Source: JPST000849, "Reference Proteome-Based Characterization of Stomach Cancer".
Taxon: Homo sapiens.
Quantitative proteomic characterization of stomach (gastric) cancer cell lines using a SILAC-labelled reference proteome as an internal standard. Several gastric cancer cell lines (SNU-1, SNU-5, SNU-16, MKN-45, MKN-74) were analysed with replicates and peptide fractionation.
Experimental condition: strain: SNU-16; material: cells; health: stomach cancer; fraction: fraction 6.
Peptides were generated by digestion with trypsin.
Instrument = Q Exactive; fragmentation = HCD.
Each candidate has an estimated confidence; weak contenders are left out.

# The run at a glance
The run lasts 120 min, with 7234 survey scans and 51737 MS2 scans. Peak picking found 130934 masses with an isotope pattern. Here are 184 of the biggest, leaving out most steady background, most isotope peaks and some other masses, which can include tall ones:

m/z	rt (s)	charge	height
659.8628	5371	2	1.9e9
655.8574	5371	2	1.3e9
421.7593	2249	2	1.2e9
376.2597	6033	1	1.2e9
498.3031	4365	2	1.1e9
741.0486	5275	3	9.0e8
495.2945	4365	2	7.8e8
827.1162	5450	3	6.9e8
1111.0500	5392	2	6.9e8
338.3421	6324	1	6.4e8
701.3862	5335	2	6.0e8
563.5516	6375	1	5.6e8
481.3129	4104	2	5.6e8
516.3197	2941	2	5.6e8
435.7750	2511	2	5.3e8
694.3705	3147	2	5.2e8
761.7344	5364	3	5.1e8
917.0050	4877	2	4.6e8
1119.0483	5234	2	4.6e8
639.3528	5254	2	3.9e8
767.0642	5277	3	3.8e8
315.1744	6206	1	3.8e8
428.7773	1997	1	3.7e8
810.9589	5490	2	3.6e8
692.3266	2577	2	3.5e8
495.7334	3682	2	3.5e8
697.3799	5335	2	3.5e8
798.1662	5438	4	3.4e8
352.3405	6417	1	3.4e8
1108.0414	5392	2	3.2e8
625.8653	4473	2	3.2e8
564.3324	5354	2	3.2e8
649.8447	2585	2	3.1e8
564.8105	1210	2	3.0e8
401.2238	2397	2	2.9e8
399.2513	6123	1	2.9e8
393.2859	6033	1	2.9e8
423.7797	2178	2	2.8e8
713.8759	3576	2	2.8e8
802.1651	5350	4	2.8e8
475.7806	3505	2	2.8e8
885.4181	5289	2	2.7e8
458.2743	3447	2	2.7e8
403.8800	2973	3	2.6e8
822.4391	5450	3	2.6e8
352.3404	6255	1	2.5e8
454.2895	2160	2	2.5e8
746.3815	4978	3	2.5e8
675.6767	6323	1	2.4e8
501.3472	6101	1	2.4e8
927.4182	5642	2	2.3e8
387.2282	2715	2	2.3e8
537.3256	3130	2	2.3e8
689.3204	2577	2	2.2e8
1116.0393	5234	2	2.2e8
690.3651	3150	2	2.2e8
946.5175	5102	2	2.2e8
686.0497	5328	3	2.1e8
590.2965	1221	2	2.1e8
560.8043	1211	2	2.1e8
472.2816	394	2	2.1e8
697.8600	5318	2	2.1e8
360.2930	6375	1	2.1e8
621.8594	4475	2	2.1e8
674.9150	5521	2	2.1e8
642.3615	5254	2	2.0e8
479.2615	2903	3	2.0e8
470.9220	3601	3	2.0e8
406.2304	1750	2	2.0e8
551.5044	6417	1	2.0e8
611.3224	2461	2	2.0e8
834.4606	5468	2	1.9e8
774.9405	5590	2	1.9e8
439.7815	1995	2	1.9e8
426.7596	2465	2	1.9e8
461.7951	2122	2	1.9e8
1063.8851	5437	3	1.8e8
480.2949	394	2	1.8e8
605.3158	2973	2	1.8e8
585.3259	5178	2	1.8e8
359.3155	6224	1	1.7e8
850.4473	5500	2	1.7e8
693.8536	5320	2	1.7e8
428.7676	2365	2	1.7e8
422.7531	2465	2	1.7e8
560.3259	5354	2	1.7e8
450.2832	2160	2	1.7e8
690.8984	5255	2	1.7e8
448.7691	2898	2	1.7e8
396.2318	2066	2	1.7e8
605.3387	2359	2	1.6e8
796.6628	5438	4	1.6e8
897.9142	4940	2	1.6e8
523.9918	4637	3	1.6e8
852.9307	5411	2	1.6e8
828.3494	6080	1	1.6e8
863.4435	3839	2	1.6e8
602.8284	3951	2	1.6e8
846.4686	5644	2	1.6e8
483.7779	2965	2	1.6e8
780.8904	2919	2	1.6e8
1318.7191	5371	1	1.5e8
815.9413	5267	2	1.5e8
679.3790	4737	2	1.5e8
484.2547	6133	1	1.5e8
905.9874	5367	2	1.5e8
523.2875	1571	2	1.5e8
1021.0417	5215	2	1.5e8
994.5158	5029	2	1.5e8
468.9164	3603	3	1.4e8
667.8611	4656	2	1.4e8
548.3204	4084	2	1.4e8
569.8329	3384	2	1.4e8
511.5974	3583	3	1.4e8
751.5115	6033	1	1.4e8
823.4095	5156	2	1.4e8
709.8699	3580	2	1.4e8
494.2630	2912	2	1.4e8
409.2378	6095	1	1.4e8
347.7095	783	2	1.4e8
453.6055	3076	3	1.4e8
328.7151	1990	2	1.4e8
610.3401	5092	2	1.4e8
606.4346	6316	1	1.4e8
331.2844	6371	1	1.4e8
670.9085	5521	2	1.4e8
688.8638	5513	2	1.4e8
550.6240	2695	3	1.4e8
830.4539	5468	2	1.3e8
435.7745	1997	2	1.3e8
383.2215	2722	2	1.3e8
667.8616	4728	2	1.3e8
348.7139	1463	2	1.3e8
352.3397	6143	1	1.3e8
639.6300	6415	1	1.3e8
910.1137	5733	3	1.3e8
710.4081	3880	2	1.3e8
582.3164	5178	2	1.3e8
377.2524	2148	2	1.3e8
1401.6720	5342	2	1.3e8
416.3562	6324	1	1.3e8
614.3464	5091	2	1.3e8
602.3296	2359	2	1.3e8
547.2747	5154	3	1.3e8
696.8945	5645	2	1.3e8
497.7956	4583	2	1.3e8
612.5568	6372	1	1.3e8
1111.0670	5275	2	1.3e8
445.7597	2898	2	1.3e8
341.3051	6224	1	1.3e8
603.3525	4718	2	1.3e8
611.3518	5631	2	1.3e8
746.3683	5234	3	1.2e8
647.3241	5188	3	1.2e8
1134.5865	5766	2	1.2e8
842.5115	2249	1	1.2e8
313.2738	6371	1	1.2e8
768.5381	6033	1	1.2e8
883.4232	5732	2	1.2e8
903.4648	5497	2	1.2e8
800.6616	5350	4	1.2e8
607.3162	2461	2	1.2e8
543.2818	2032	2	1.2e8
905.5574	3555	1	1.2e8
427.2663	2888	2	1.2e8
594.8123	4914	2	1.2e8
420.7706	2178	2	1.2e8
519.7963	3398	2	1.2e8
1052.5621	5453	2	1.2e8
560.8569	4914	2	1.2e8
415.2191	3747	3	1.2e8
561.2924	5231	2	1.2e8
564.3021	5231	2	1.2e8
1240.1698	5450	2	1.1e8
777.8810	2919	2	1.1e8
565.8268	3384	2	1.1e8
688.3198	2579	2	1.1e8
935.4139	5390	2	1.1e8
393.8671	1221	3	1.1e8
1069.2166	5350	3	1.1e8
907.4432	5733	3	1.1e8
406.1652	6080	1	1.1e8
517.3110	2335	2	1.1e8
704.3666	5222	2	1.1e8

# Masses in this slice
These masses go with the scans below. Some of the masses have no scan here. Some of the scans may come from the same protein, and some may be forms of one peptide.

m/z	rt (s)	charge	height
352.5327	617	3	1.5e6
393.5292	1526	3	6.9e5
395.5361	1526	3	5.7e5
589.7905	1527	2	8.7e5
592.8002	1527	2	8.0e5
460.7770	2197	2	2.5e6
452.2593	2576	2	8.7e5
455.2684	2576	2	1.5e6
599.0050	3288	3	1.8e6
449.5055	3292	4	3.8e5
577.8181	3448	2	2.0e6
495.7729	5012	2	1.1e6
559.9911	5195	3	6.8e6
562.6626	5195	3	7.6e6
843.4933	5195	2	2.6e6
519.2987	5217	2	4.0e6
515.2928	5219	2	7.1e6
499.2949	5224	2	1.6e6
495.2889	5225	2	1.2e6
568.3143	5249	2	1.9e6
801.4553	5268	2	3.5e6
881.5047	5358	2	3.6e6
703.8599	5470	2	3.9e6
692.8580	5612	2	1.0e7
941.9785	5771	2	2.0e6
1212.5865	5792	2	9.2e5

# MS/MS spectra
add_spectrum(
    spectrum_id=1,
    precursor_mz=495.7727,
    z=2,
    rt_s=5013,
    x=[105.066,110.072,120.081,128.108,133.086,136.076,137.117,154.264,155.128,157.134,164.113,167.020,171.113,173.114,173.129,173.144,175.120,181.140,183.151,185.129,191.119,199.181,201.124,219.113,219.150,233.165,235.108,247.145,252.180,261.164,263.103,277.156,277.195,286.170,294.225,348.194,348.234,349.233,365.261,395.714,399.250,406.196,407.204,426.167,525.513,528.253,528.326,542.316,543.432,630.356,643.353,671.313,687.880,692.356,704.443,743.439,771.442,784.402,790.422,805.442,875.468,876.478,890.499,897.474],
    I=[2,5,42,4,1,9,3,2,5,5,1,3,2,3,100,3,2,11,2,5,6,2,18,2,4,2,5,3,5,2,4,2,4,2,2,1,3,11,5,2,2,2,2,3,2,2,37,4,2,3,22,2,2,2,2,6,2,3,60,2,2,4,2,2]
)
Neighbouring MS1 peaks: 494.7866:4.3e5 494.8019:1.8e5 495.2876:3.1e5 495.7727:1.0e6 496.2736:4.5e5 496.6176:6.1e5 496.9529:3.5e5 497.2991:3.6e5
Fragment ions: y1 (181.140); y2 (294.225); y3 (365.261); y4 (528.326); y5 (643.353); y6 (790.422); y6++ (395.714); b2 (201.124); b3 (348.194); y1-NH3 (164.113); y2-NH3 (277.195); y3-NH3 (348.234); a2 (173.129); int AL-CO (157.134); int AL (185.129); int YA (235.108); int FD (263.103); int FDY (426.167); Imm-F (120.081); Imm-Y (136.076)
Top candidate: SIFDYALR(+6), 0.99

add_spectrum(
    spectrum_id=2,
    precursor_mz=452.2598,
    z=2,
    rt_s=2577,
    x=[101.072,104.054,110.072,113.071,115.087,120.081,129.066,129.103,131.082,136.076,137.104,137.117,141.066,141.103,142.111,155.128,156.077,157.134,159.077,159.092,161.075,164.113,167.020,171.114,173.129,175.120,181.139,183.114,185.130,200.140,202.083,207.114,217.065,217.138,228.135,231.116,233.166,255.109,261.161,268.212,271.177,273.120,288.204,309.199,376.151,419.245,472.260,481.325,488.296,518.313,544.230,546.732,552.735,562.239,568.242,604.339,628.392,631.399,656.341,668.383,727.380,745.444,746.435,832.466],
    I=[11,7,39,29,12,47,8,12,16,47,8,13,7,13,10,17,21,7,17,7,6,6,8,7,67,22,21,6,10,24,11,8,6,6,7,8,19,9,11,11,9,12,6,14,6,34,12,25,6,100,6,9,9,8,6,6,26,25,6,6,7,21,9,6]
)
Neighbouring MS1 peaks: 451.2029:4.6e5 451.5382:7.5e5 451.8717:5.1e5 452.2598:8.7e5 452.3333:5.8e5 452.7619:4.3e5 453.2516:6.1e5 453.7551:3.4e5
Fragment ions: y1 (175.120); y2 (288.204); y3 (419.245); y4 (518.313); y5 (631.399); y6 (745.444); y7 (832.466); b2 (159.077); b3 (273.120); y2-NH3 (271.177); b2-H2O (141.066); b3-H2O (255.109); a2 (131.082); Imm-M (104.054)
Top candidate: ASNIVMLR, 0.99

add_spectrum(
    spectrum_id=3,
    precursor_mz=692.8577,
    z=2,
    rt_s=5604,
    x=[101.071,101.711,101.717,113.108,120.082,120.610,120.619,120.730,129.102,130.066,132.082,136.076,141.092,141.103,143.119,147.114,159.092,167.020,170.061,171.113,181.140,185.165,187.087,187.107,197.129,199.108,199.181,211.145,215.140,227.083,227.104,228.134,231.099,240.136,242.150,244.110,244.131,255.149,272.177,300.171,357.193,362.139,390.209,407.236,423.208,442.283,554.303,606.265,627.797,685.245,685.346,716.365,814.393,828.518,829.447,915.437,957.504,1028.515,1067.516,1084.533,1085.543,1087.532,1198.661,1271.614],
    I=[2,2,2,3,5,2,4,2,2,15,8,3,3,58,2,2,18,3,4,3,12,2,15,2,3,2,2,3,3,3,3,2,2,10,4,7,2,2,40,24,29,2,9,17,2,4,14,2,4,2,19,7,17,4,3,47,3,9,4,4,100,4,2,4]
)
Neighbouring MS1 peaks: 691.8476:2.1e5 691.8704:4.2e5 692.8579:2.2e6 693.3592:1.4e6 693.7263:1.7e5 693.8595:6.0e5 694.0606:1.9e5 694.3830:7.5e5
Fragment ions: y1 (181.140); y3 (407.236); y4 (554.303); y5 (685.346); y6 (814.393); y7 (915.437); y8 (1028.515); y9 (1085.543); y10 (1271.614); b2 (300.171); b3 (357.193); y3-NH3 (390.209); y10-NH3++ (627.797); a2 (272.177); int GL-CO (143.119); int GL (171.113); int LT-H2O (197.129); int PE-CO (199.108); int LT (215.140); int PE (227.104); int TE (231.099); int WG (244.110); int TEM (362.139); Imm-F (120.082); Imm-W (159.092)
Top candidate: LWGLTEMFPER(+6), 0.99

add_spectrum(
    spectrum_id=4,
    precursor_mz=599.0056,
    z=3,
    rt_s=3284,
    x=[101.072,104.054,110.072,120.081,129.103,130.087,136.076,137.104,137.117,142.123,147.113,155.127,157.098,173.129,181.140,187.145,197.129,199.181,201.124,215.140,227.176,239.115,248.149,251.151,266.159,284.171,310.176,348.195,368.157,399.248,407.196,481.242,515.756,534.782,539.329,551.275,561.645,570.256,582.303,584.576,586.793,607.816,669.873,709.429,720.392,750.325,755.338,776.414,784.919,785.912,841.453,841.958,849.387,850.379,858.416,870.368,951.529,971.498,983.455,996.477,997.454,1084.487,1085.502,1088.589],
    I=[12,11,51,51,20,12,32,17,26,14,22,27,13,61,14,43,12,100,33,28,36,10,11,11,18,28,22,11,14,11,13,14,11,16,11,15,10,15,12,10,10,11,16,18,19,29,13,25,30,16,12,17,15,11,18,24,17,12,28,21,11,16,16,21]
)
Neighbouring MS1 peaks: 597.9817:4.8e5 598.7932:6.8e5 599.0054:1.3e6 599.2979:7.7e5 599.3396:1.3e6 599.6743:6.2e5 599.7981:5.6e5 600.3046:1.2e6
Fragment ions: y1 (155.127); y2 (284.171); y5 (539.329); y7 (709.429); y9 (951.529); y10 (1088.589); y12++ (669.873); y13++ (720.392); y14++ (784.919); y15++ (841.453); b2 (227.176); y1-H2O (137.117); y2-H2O (266.159); y14-NH3++ (776.414); b9-H2O++ (534.782); a2 (199.181); int ETH (368.157); int LETH (481.242); Imm-Q (101.072); Imm-H (110.072); y15++ isotope (841.958)
Top candidate: LLETHIHNQGLAAIEK(+8), 0.99

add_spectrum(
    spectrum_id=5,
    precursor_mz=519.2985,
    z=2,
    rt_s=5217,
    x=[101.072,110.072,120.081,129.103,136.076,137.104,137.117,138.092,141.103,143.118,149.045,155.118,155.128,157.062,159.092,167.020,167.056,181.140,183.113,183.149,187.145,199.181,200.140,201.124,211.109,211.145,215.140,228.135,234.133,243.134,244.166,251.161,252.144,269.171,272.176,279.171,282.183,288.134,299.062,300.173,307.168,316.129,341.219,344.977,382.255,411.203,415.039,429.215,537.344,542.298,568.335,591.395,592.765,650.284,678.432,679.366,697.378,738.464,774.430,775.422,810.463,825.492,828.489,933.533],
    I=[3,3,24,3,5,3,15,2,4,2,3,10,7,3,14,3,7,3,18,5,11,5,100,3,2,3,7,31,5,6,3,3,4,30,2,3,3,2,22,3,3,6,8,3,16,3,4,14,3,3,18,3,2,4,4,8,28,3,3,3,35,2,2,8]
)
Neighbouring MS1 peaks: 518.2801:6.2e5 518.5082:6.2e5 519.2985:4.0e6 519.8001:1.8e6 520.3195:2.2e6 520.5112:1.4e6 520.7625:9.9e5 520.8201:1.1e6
Fragment ions: y1 (155.128); y2 (269.171); y3 (382.255); y4 (568.335); y5 (697.378); y6 (810.463); b2 (228.135); b3 (341.219); y1-H2O (137.117); y2-H2O (251.161); y2-NH3 (252.144); y5-H2O (679.366); b2-NH3 (211.109); a2 (200.140); int IE-CO (215.140); int IE (243.134); int WL-CO (272.176); int EW-CO (288.134); int WL (300.173); int EW (316.129); int IEW-H2O (411.203); int IEW (429.215); int LIEW (542.298); Imm-W (159.092)
Top candidate: NLIEWLNK(+8), 0.99

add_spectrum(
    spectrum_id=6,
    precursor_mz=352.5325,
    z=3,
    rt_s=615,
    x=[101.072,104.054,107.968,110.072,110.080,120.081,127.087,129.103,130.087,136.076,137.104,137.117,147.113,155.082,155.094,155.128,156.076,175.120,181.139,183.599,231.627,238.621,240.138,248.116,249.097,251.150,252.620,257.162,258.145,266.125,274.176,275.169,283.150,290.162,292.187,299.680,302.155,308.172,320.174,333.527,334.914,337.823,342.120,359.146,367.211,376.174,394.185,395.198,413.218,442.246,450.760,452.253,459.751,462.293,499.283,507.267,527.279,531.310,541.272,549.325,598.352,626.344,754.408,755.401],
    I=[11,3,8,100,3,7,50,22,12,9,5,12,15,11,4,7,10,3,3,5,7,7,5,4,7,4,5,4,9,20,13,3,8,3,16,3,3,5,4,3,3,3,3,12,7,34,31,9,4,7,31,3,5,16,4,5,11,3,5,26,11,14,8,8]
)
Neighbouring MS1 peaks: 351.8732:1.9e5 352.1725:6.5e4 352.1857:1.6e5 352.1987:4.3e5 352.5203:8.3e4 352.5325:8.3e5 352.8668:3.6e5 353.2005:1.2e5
Fragment ions: y1 (155.128); y2 (292.187); y4 (462.293); y5 (549.325); y5++ (275.169); b2 (266.125); b3 (394.185); b4 (507.267); y1-H2O (137.117); y2-H2O (274.176); y5-H2O (531.310); y8-H2O++ (450.760); b2-H2O (248.116); b2-NH3 (249.097); b3-H2O (376.174); int LH (251.150); int LSG (258.145); int GLH (308.172); Imm-Q (101.072); Imm-H (110.072)
Top candidate: HQQLSGLHK(+8), 0.99

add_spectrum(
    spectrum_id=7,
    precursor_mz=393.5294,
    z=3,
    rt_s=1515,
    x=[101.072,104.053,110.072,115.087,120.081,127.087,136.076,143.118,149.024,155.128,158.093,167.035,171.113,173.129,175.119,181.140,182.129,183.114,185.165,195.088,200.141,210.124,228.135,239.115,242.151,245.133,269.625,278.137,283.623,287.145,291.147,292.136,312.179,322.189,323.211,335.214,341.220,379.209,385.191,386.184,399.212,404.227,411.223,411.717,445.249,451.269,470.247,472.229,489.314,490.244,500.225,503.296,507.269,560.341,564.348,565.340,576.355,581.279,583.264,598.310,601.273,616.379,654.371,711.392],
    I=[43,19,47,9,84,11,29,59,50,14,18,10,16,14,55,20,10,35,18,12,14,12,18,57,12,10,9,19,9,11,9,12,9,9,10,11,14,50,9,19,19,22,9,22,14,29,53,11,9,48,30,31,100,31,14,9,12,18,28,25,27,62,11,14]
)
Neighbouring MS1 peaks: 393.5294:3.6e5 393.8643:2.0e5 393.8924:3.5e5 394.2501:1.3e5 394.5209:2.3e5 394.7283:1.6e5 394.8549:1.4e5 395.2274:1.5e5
Fragment ions: y1 (175.119); y2 (322.189); y3 (379.209); y4 (507.269); b2 (239.115); b3 (386.184); b4 (500.225); b5 (601.273); y1-NH3 (158.093); y4-NH3 (490.244); b5-H2O (583.264); b5-H2O++ (292.136); a4 (472.229); Imm-Q (101.072); Imm-H (110.072); Imm-F (120.081)
Top candidate: THFNTAQGFR, 0.99

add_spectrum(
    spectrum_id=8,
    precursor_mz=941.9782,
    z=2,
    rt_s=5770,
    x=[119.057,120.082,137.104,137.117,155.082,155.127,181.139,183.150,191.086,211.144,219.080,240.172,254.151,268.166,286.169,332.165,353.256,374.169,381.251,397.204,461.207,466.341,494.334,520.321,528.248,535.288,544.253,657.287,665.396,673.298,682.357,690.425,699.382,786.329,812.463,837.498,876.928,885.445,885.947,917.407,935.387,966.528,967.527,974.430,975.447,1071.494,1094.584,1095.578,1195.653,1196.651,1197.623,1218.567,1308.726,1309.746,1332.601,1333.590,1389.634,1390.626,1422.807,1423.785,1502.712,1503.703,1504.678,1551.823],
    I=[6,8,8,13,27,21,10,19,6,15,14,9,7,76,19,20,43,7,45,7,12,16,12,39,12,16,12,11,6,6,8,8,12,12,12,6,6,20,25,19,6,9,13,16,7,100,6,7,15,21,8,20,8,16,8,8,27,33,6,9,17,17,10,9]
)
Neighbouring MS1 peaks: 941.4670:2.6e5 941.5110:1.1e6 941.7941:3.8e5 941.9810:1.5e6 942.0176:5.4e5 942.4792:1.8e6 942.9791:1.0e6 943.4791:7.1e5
Fragment ions: y1 (155.127); y2 (286.169); y4 (544.253); y5 (673.298); y7 (917.407); y8 (974.430); y9 (1071.494); y10 (1218.567); y11 (1332.601); y12 (1389.634); y13 (1502.712); y16++ (885.445); b2 (211.144); b3 (268.166); b4 (381.251); b5 (494.334); b7 (665.396); b8 (812.463); b10 (966.528); y1-H2O (137.117); y3-H2O (397.204); y16-NH3++ (876.928); a2 (183.150); a3 (240.172); a4 (353.256); a5 (466.341); int PG (155.082); int PFE (374.169); int PGPFE (528.248); int PGPFEE (657.287); Imm-F (120.082); y16++ isotope (885.947); y12 isotope (1390.626); y13 isotope (1503.703)
Top candidate: LPGLLGNFPGPFEEEMK(+8), 0.99

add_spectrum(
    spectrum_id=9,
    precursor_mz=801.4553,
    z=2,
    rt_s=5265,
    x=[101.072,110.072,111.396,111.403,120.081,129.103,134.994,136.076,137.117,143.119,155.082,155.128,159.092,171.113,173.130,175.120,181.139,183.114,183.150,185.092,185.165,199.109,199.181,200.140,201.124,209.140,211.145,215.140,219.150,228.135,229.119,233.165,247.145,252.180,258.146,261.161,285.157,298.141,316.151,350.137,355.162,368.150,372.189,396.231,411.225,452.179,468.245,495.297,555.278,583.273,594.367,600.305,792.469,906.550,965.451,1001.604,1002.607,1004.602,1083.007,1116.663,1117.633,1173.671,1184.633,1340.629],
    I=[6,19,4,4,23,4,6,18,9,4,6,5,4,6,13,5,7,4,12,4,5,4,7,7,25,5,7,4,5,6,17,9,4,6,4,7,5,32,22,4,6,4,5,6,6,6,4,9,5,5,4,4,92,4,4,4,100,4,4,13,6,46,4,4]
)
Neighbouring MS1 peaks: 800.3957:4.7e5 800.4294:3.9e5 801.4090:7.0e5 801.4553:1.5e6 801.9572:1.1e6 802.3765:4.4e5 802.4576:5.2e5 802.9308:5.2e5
Fragment ions: y1 (181.139); y2 (252.180); y4 (396.231); y5 (495.297); y6 (594.367); y8 (792.469); y10 (1002.607); y12 (1173.671); b2 (229.119); b3 (316.151); b6 (600.305); b3-H2O (298.141); b4-H2O (411.225); b5-H2O (468.245); b6-NH3 (583.273); a2 (201.124); int IG-CO (143.119); int IG (171.113); int PI-CO (183.150); int PT (199.109); int PI (211.145); int SIG (258.146); int IGN (285.157); int SIGN (372.189)
Top candidate: DLSIGNPIPTVVSGAR(+6), 0.99

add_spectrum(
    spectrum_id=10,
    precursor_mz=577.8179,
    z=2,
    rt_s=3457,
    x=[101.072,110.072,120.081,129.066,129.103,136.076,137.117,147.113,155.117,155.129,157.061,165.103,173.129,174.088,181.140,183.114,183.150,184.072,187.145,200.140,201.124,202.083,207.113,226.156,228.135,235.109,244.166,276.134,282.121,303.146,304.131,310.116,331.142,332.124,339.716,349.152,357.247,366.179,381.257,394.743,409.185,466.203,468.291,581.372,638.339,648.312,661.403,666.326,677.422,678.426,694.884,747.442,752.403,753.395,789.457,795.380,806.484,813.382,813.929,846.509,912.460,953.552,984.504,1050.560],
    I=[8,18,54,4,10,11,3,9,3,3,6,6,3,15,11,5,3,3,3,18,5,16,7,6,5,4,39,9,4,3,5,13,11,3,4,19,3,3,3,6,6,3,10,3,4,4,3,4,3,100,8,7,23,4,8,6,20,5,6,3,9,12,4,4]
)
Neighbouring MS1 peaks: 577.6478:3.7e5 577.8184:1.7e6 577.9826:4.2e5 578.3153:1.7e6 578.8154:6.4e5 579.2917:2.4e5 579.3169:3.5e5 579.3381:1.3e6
Fragment ions: y1 (181.140); y3 (381.257); y4 (468.291); y5 (581.372); y6 (678.426); y6++ (339.716); y7 (806.484); y8 (953.552); b2 (202.083); b3 (349.152); y6-NH3 (661.403); y7-NH3 (789.457); y7-H2O++ (394.743); b2-H2O (184.072); b3-H2O (331.142); b3-NH3 (332.124); a2 (174.088); int IS-CO (173.129); int IS-H2O (183.114); int IS (201.124); int SF-CO (207.113); int SF (235.109); int FQ (276.134); Imm-Q (101.072); Imm-F (120.081)
Top candidate: NSFQPISSLR(+6), 0.99

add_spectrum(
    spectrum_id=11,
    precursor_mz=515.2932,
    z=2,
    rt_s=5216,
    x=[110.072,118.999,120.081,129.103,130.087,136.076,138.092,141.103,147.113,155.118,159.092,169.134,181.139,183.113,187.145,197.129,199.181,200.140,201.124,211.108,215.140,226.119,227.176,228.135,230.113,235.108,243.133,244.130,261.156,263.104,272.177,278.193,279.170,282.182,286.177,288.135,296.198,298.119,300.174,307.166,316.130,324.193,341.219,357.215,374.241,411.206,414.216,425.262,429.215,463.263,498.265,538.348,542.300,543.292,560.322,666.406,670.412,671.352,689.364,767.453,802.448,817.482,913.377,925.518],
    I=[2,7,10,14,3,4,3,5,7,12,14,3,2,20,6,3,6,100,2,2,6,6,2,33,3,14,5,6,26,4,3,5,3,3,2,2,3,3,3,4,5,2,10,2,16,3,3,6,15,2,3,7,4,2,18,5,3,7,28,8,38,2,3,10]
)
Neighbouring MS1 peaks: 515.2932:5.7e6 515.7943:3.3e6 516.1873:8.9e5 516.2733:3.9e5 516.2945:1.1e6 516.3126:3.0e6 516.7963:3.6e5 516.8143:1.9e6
Relative to scan 5, this peptide measures about 8.01 Da lighter. The peaks in common include scan 5's b2 and b3. Shifted by that mass: that scan's y1 to 147.113, y2 to 261.156, y3 to 374.241, y4 to 560.322, y5 to 689.364.
Fragment ions: y1 (147.113); y2 (261.156); y3 (374.241); y4 (560.322); y5 (689.364); y6 (802.448); b2 (228.135); b3 (341.219); y1-H2O (129.103); y1-NH3 (130.087); y2-NH3 (244.130); y3-NH3 (357.215); y4-NH3 (543.292); y5-H2O (671.352); b2-NH3 (211.108); b3-NH3 (324.193); a2 (200.140); int LI-CO (199.181); int IE-CO (215.140); int LI (227.176); int IE (243.133); int WL-CO (272.177); int EW-CO (288.135); int EW-H2O (298.119); int WL (300.174); int EW (316.130); int IEW-H2O (411.206); int WLN (414.216); int IEW (429.215); int LIEW (542.300); Imm-W (159.092)
Top candidate: NLIEWLNK, 0.99

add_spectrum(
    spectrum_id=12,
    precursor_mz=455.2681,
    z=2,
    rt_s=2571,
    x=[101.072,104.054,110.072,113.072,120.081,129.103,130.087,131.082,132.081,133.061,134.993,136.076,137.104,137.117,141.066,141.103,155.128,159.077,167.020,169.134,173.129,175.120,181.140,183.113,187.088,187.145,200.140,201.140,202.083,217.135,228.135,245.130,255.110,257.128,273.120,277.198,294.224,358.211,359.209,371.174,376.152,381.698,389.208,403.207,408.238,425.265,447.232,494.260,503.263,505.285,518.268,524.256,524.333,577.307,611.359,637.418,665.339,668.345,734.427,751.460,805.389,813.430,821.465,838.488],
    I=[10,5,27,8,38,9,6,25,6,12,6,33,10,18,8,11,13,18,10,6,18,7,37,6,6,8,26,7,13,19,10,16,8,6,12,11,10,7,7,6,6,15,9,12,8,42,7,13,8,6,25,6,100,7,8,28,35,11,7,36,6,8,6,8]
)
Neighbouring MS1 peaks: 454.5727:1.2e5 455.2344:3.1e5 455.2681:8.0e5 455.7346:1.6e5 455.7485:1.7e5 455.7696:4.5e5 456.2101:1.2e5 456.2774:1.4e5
Against scan 2, this peptide measures about 6.02 Da heavier. Shared peaks include that scan's b2 and b3. Moved by the same mass: that scan's y1 to 181.140, y2 to 294.224, y3 to 425.265, y4 to 524.333, y5 to 637.418.
Fragment ions: y1 (181.140); y2 (294.224); y3 (425.265); y4 (524.333); y5 (637.418); y6 (751.460); y7 (838.488); b2 (159.077); b3 (273.120); y2-NH3 (277.198); y3-NH3 (408.238); y6-NH3 (734.427); y7-NH3 (821.465); b2-H2O (141.066); b3-H2O (255.110); a2 (131.082); Imm-M (104.054)
Top candidate: ASNIVMLR(+6), 0.99

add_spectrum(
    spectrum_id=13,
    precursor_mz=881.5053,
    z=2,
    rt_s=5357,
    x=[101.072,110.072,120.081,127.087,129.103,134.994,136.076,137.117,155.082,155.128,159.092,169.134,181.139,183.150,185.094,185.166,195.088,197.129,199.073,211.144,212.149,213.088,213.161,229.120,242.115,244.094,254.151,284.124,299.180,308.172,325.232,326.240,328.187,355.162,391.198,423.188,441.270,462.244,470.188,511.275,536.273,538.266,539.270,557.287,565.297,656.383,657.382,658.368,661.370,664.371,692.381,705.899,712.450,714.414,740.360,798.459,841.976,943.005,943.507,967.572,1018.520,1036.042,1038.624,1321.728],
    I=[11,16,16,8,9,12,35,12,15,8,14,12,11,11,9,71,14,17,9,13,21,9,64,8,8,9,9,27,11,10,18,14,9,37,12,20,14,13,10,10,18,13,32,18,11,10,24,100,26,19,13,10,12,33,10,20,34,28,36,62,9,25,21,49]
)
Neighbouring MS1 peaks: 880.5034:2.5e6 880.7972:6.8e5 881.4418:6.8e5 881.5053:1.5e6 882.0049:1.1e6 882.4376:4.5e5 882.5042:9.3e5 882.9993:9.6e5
Fragment ions: y1 (155.128); y2 (212.149); y3 (299.180); y4 (462.244); y6 (658.368); y9 (967.572); y10 (1038.624); y13 (1321.728); y13++ (661.370); b2 (213.161); b3 (326.240); b4 (441.270); y1-H2O (137.117); a2 (185.166); int PGE (284.124); int VLD (328.187); int PGEA (355.162); int PGEAPL (565.297); Imm-Y (136.076)
Top candidate: LVLDPGEAPLVPVYSGK(+8), 0.90

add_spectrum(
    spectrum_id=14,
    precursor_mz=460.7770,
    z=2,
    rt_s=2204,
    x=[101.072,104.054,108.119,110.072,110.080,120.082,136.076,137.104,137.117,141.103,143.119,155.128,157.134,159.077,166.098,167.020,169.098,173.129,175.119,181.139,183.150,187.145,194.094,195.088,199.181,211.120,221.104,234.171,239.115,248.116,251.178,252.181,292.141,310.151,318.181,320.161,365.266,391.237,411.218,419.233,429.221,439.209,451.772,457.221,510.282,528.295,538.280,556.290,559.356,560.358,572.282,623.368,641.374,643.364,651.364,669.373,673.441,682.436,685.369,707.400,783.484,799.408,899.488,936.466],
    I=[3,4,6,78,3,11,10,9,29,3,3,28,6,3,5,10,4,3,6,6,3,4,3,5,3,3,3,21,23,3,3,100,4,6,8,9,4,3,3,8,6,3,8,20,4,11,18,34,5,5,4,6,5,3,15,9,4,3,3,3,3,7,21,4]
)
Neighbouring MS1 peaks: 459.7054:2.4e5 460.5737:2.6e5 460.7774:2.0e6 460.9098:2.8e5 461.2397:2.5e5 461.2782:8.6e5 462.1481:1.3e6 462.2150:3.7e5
Fragment ions: y1 (155.128); y2 (252.181); y3 (365.266); y6 (682.436); y7 (783.484); b2 (239.115); b3 (310.151); b4 (457.221); b5 (556.290); b6 (669.373); y1-H2O (137.117); y2-H2O (234.171); b2-H2O (221.104); b3-H2O (292.141); b4-H2O (439.209); b5-H2O (538.280); b6-H2O (651.364); a2 (211.120); a5 (528.295); a6 (641.374); p-H2O++ (451.772); int AFV (318.181); int TAF (320.161); int TAFV (419.233); Imm-H (110.072); Imm-F (120.082)
Top candidate: HTAFVIPK(+8), 0.99

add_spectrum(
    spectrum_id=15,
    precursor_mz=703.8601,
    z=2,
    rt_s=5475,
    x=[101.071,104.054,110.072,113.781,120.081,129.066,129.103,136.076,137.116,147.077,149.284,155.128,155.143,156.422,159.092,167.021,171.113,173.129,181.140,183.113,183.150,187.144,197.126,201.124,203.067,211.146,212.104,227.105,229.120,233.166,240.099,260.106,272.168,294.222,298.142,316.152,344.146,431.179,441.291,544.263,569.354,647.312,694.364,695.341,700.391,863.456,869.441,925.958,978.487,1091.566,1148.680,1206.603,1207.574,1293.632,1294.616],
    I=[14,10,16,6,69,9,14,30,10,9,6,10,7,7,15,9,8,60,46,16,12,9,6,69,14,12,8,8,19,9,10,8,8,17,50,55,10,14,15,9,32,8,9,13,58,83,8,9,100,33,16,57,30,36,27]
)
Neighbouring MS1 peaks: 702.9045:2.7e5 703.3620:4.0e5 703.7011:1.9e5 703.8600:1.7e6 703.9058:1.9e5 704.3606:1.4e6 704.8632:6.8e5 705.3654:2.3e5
Fragment ions: y1 (181.140); y2 (294.222); y3 (441.291); y4 (569.354); y5 (700.391); y6 (863.456); y7 (978.487); y8 (1091.566); y9 (1206.603); y10 (1293.632); y10++ (647.312); b2 (201.124); b3 (316.152); b5 (544.263); b2-H2O (183.113); b3-H2O (298.142); a2 (173.129); p-NH3++ (695.341); int SD (203.067); int DL (229.120); int MQ (260.106); int DLD (344.146); int SDLD (431.179); Imm-Q (101.071); Imm-M (104.054); Imm-F (120.081); Imm-Y (136.076)
Top candidate: LSDLDYMQFIR(+6), 0.99

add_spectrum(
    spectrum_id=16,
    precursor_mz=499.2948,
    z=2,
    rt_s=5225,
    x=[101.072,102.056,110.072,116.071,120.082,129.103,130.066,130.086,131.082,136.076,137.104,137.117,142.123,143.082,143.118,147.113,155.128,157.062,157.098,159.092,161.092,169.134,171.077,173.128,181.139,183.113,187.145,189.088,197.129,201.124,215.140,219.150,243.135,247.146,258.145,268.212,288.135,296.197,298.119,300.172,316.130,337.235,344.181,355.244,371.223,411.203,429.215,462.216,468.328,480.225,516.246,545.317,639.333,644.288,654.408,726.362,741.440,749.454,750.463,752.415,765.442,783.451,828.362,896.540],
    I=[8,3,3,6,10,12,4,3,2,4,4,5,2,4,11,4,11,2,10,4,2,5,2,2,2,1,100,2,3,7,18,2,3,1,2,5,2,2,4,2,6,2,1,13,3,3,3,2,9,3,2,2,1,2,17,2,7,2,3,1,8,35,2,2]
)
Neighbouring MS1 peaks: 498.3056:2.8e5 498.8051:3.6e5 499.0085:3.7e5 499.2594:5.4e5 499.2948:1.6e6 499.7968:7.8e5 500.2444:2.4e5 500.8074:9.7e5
Fragment ions: y1 (155.128); y2 (268.212); y3 (355.244); y4 (468.328); y5 (654.408); y6 (783.451); y7 (896.540); b2 (215.140); b3 (344.181); y1-H2O (137.117); y3-H2O (337.235); y6-H2O (765.442); b2-H2O (197.129); a2 (187.145); int LS-CO (173.128); int LS-H2O (183.113); int LS (201.124); int LE (243.135); int EW-CO (288.135); int EW-H2O (298.119); int WL (300.172); int EW (316.130); int LEW-H2O (411.203); int LEW (429.215); int EWLS (516.246); Imm-E (102.056); Imm-W (159.092)
Top candidate: TLEWLSLK(+8), 0.99

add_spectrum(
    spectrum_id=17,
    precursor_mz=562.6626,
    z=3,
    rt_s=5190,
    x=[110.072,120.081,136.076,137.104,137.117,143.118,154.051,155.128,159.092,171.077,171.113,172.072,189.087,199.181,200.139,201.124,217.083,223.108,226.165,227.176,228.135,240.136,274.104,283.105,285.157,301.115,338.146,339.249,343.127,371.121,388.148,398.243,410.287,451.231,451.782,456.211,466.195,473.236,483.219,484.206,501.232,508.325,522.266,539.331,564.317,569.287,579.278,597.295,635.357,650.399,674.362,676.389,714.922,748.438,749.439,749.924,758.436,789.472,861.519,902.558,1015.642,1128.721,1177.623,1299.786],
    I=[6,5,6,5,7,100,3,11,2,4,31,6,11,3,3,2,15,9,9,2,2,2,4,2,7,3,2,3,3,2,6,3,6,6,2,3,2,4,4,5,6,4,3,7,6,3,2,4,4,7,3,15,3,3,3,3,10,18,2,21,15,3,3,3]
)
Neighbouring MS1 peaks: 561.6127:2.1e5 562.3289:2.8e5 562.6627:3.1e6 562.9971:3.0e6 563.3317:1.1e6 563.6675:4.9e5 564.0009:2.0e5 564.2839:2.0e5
Fragment ions: y1 (155.128); y2 (226.165); y3 (339.249); y4 (410.287); y5 (539.331); y6 (676.389); y7 (789.472); y8 (902.558); y8++ (451.782); y9 (1015.642); y9++ (508.325); y10 (1128.721); y12 (1299.786); y12++ (650.399); y13++ (714.922); y14++ (758.436); b2 (171.113); y1-H2O (137.117); y14-NH3++ (749.924); b3-H2O (240.136); a2 (143.118); int GN (172.072); int SE-CO (189.087); int LL-CO (199.181); int NL-CO (200.139); int SE (217.083); int LL (227.176); int NL (228.135); int SEG (274.104); int EGN-H2O (283.105); int GNL (285.157); int EGN (301.115); int HEA (338.146); int SEGN (388.148); int GNLL (398.243); int LHEA (451.231); Imm-H (110.072)
Top candidate: AVSEGNLLLLHEALAK(+8), 0.98

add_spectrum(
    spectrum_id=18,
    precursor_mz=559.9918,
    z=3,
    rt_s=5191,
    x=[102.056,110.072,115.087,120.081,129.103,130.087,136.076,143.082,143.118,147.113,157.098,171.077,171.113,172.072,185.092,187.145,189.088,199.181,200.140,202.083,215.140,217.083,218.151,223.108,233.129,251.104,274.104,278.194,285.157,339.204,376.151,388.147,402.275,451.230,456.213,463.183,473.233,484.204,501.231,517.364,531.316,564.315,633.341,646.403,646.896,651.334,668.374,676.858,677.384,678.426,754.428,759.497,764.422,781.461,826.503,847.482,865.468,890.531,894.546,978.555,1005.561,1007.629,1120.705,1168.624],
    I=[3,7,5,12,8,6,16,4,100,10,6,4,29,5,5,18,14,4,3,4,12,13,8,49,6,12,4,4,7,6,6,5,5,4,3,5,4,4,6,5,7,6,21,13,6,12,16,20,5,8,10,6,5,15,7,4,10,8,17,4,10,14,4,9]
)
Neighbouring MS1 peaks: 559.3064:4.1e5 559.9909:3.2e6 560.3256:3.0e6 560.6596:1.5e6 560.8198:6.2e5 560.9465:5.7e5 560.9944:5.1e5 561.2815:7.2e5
Relative to scan 17, the neutral mass is about 8.01 Da lighter. Recurring here: scan 17's b2. Shifted by that mass: scan 17's y1 to 147.113, y2 to 218.151, y4 to 402.275, y5 to 531.316, y6 to 668.374.
Fragment ions: y1 (147.113); y2 (218.151); y4 (402.275); y5 (531.316); y6 (668.374); y7 (781.461); y8 (894.546); y9 (1007.629); y10 (1120.705); y14++ (754.428); b2 (171.113); y1-H2O (129.103); y1-NH3 (130.087); y2-H2O (200.140); a2 (143.118); int GN (172.072); int SE-CO (189.088); int SE (217.083); int SEG (274.104); int GNL (285.157); int SEGN (388.147); int LHEA (451.230); Imm-E (102.056); Imm-H (110.072)
Top candidate: AVSEGNLLLLHEALAK, 0.99

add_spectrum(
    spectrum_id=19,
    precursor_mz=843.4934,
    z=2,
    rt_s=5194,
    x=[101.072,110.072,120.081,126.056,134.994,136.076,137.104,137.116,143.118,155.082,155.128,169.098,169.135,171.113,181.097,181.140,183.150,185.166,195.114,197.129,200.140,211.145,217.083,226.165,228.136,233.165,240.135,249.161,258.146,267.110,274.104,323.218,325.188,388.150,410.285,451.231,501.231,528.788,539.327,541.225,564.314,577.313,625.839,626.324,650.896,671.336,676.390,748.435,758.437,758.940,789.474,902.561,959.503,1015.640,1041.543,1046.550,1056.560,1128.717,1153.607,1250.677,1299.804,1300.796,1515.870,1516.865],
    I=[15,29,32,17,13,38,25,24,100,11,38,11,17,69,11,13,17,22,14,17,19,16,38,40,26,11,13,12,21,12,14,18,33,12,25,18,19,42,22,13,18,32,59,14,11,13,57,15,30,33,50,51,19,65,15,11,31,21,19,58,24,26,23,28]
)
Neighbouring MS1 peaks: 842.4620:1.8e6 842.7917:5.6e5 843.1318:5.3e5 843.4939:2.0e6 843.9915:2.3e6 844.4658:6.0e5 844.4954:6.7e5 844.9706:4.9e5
Same neutral mass as scan 17, at another charge and at about the same time. Shared peaks include that scan's y5, y6, y7, y8, y9, y10, y12 and y14++.
Fragment ions: y1 (155.128); y2 (226.165); y4 (410.285); y5 (539.327); y6 (676.390); y7 (789.474); y8 (902.561); y9 (1015.640); y10 (1128.717); y12 (1299.804); y14 (1515.870); y14++ (758.437); b2 (171.113); b3 (258.146); b7 (671.336); y1-H2O (137.116); b3-H2O (240.135); b6-NH3 (541.225); a2 (143.118); int NL-CO (200.140); int SE (217.083); int NL (228.136); int HE (267.110); int SEG (274.104); int SEGN (388.150); int LHEA (451.231); Imm-H (110.072); y14++ isotope (758.940); y12 isotope (1300.796); y14 isotope (1516.865)
Top candidate: AVSEGNLLLLHEALAK(+8), 0.99

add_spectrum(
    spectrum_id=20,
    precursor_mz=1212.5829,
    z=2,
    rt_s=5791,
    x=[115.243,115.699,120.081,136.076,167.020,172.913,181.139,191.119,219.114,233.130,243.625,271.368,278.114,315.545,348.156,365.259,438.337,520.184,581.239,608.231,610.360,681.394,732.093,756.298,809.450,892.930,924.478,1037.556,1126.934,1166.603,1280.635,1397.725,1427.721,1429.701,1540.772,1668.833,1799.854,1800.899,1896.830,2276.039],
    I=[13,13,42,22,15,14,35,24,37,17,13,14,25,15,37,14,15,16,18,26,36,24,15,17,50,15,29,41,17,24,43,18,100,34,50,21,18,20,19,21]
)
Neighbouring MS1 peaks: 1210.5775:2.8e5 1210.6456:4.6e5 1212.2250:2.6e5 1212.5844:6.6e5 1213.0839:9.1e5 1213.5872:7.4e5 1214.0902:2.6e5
Fragment ions: y1 (181.139); y3 (365.259); y6 (610.360); y7 (681.394); y8 (809.450); y9 (924.478); y10 (1037.556); y11 (1166.603); y12 (1280.635); y13 (1427.721); y14 (1540.772); y15 (1668.833); b2 (219.114); b3 (348.156); b6 (756.298); b5-NH3 (608.231); a2 (191.119); int YN (278.114); Imm-F (120.081); Imm-Y (136.076)
Top candidate: AFEYNMQIFNELDQAGSTLAR(+6), 0.99

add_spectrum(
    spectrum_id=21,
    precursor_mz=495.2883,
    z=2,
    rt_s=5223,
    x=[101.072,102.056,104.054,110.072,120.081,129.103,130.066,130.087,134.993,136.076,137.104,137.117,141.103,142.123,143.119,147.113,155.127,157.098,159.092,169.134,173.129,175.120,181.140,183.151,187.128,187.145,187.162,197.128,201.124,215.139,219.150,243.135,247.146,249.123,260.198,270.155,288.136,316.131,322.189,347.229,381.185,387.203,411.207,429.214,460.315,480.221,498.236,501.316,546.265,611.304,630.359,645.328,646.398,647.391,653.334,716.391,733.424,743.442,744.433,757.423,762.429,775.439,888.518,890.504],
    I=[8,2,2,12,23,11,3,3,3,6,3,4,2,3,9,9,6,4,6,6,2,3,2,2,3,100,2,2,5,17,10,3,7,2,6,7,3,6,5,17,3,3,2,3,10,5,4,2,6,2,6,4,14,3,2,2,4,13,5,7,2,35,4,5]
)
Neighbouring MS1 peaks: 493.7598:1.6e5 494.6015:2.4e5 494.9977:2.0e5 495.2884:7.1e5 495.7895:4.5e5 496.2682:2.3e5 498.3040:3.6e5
Compared with scan 16, the neutral mass is about 8.01 Da lighter. Shared peaks include scan 16's b2. Moved by the same mass: that scan's y1 to 147.113, y2 to 260.198, y3 to 347.229, y4 to 460.315, y5 to 646.398.
Fragment ions: y1 (147.113); y2 (260.198); y3 (347.229); y4 (460.315); y5 (646.398); y6 (775.439); y7 (888.518); b2 (215.139); y1-H2O (129.103); y1-NH3 (130.087); y6-H2O (757.423); b2-H2O (197.128); a2 (187.145); int LS-CO (173.129); int LS (201.124); int LE (243.135); int EW-CO (288.136); int EW (316.131); int WLS (387.203); int LEW-H2O (411.207); int LEW (429.214); Imm-E (102.056); Imm-W (159.092)
Top candidate: TLEWLSLK, 0.99

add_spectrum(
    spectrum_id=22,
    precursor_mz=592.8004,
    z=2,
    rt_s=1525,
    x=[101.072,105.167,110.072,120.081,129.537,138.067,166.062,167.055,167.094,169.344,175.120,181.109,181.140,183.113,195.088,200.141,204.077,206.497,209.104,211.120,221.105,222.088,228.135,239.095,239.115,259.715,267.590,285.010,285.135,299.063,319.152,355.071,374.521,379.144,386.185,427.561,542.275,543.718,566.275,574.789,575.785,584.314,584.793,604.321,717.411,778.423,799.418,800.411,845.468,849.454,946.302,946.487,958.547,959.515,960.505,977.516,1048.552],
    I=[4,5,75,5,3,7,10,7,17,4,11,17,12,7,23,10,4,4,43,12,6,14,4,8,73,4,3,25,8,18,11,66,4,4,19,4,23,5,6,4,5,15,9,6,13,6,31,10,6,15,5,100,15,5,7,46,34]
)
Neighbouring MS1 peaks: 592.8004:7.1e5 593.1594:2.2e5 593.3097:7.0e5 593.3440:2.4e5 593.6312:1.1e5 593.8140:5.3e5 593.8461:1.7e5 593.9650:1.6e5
Relative to scan 7, the neutral mass is about 6.02 Da heavier. Recurring here: scan 7's b2 and b3. Moved by the same mass: that scan's y1 to 181.140.
Fragment ions: y1 (181.140); y7 (799.418); y8 (946.487); y9++ (542.275); b2 (239.115); b3 (386.185); b2-H2O (221.105); a2 (211.120); int HF (285.135); Imm-Q (101.072); Imm-H (110.072); Imm-F (120.081)
Top candidate: THFNTAQGFR(+6), 0.99

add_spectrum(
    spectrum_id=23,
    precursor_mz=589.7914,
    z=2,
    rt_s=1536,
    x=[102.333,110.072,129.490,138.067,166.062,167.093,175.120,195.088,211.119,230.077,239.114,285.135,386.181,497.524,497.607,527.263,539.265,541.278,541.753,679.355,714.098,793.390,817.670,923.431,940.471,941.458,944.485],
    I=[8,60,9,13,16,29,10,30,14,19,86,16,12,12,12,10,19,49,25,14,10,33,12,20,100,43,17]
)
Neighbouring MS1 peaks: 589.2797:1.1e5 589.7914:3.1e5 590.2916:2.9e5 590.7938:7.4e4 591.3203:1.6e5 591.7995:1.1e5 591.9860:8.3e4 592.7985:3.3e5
The same neutral mass as scan 7, at another charge and at about the same time. Recurring here: scan 7's b2, b3 and y1.
Fragment ions: y1 (175.120); y6 (679.355); y7 (793.390); y8 (940.471); y9++ (539.265); b2 (239.114); b3 (386.181); y8-NH3 (923.431); a2 (211.119); int HF (285.135); Imm-H (110.072)
Top candidate: THFNTAQGFR, 0.99

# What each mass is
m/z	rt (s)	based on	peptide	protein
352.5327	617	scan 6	HQQLSGLHK(+8)	RBM10
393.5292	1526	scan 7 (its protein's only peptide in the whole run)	THFNTAQGFR	OAS1 (rests on one peptide)
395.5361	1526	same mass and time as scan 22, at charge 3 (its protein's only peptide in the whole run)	THFNTAQGFR(+6)	OAS1 (rests on one peptide)
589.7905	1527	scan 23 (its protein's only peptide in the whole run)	THFNTAQGFR	OAS1 (rests on one peptide)
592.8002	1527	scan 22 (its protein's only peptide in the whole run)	THFNTAQGFR(+6)	OAS1 (rests on one peptide)
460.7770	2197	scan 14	HTAFVIPK(+8)	MRPS9
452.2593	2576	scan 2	ASNIVMLR	RBM10
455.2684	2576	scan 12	ASNIVMLR(+6)	RBM10
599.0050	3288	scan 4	LLETHIHNQGLAAIEK(+8)	CUL1
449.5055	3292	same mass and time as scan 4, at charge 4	LLETHIHNQGLAAIEK(+8)	CUL1
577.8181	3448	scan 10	NSFQPISSLR(+6)	RBM10
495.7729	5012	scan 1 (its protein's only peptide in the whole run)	SIFDYALR(+6)	PIK3R4 (rests on one peptide)
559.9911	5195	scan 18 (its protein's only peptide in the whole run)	AVSEGNLLLLHEALAK	PCID2 (rests on one peptide)
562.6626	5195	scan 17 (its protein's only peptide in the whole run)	AVSEGNLLLLHEALAK(+8)	PCID2 (rests on one peptide)
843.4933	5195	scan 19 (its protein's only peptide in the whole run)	AVSEGNLLLLHEALAK(+8)	PCID2 (rests on one peptide)
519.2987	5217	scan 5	NLIEWLNK(+8)	CMBL
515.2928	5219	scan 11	NLIEWLNK	CMBL
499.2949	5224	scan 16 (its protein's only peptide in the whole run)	TLEWLSLK(+8)	PTDSS2 (rests on one peptide)
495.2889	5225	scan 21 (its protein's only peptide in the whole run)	TLEWLSLK	PTDSS2 (rests on one peptide)
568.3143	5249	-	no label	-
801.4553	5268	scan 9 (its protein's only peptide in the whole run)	DLSIGNPIPTVVSGAR(+6)	SCAF4 (rests on one peptide)
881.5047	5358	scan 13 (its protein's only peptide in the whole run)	LVLDPGEAPLVPVYSGK(+8)	NFATC2IP (rests on one peptide)
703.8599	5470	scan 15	LSDLDYMQFIR(+6)	MRPS9
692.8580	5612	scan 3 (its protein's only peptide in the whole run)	LWGLTEMFPER(+6)	TOMM22 (rests on one peptide)
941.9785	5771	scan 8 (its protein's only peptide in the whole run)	LPGLLGNFPGPFEEEMK(+8)	ASAH1 (rests on one peptide)
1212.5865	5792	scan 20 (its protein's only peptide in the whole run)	AFEYNMQIFNELDQAGSTLAR(+6)	HMOX2 (rests on one peptide)

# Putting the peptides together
- Scans 2, 6, 10 and 12: 3 peptides of RNA-binding protein 10 (RBM10, P98175). These scans cover residues 127-134, 671-680 and 777-785 of its 930 residues.
- Scans 14 and 15: 2 peptides of Small ribosomal subunit protein uS9m (MRPS9, P82933). These scans cover residues 51-58 and 213-223 of its 396 residues.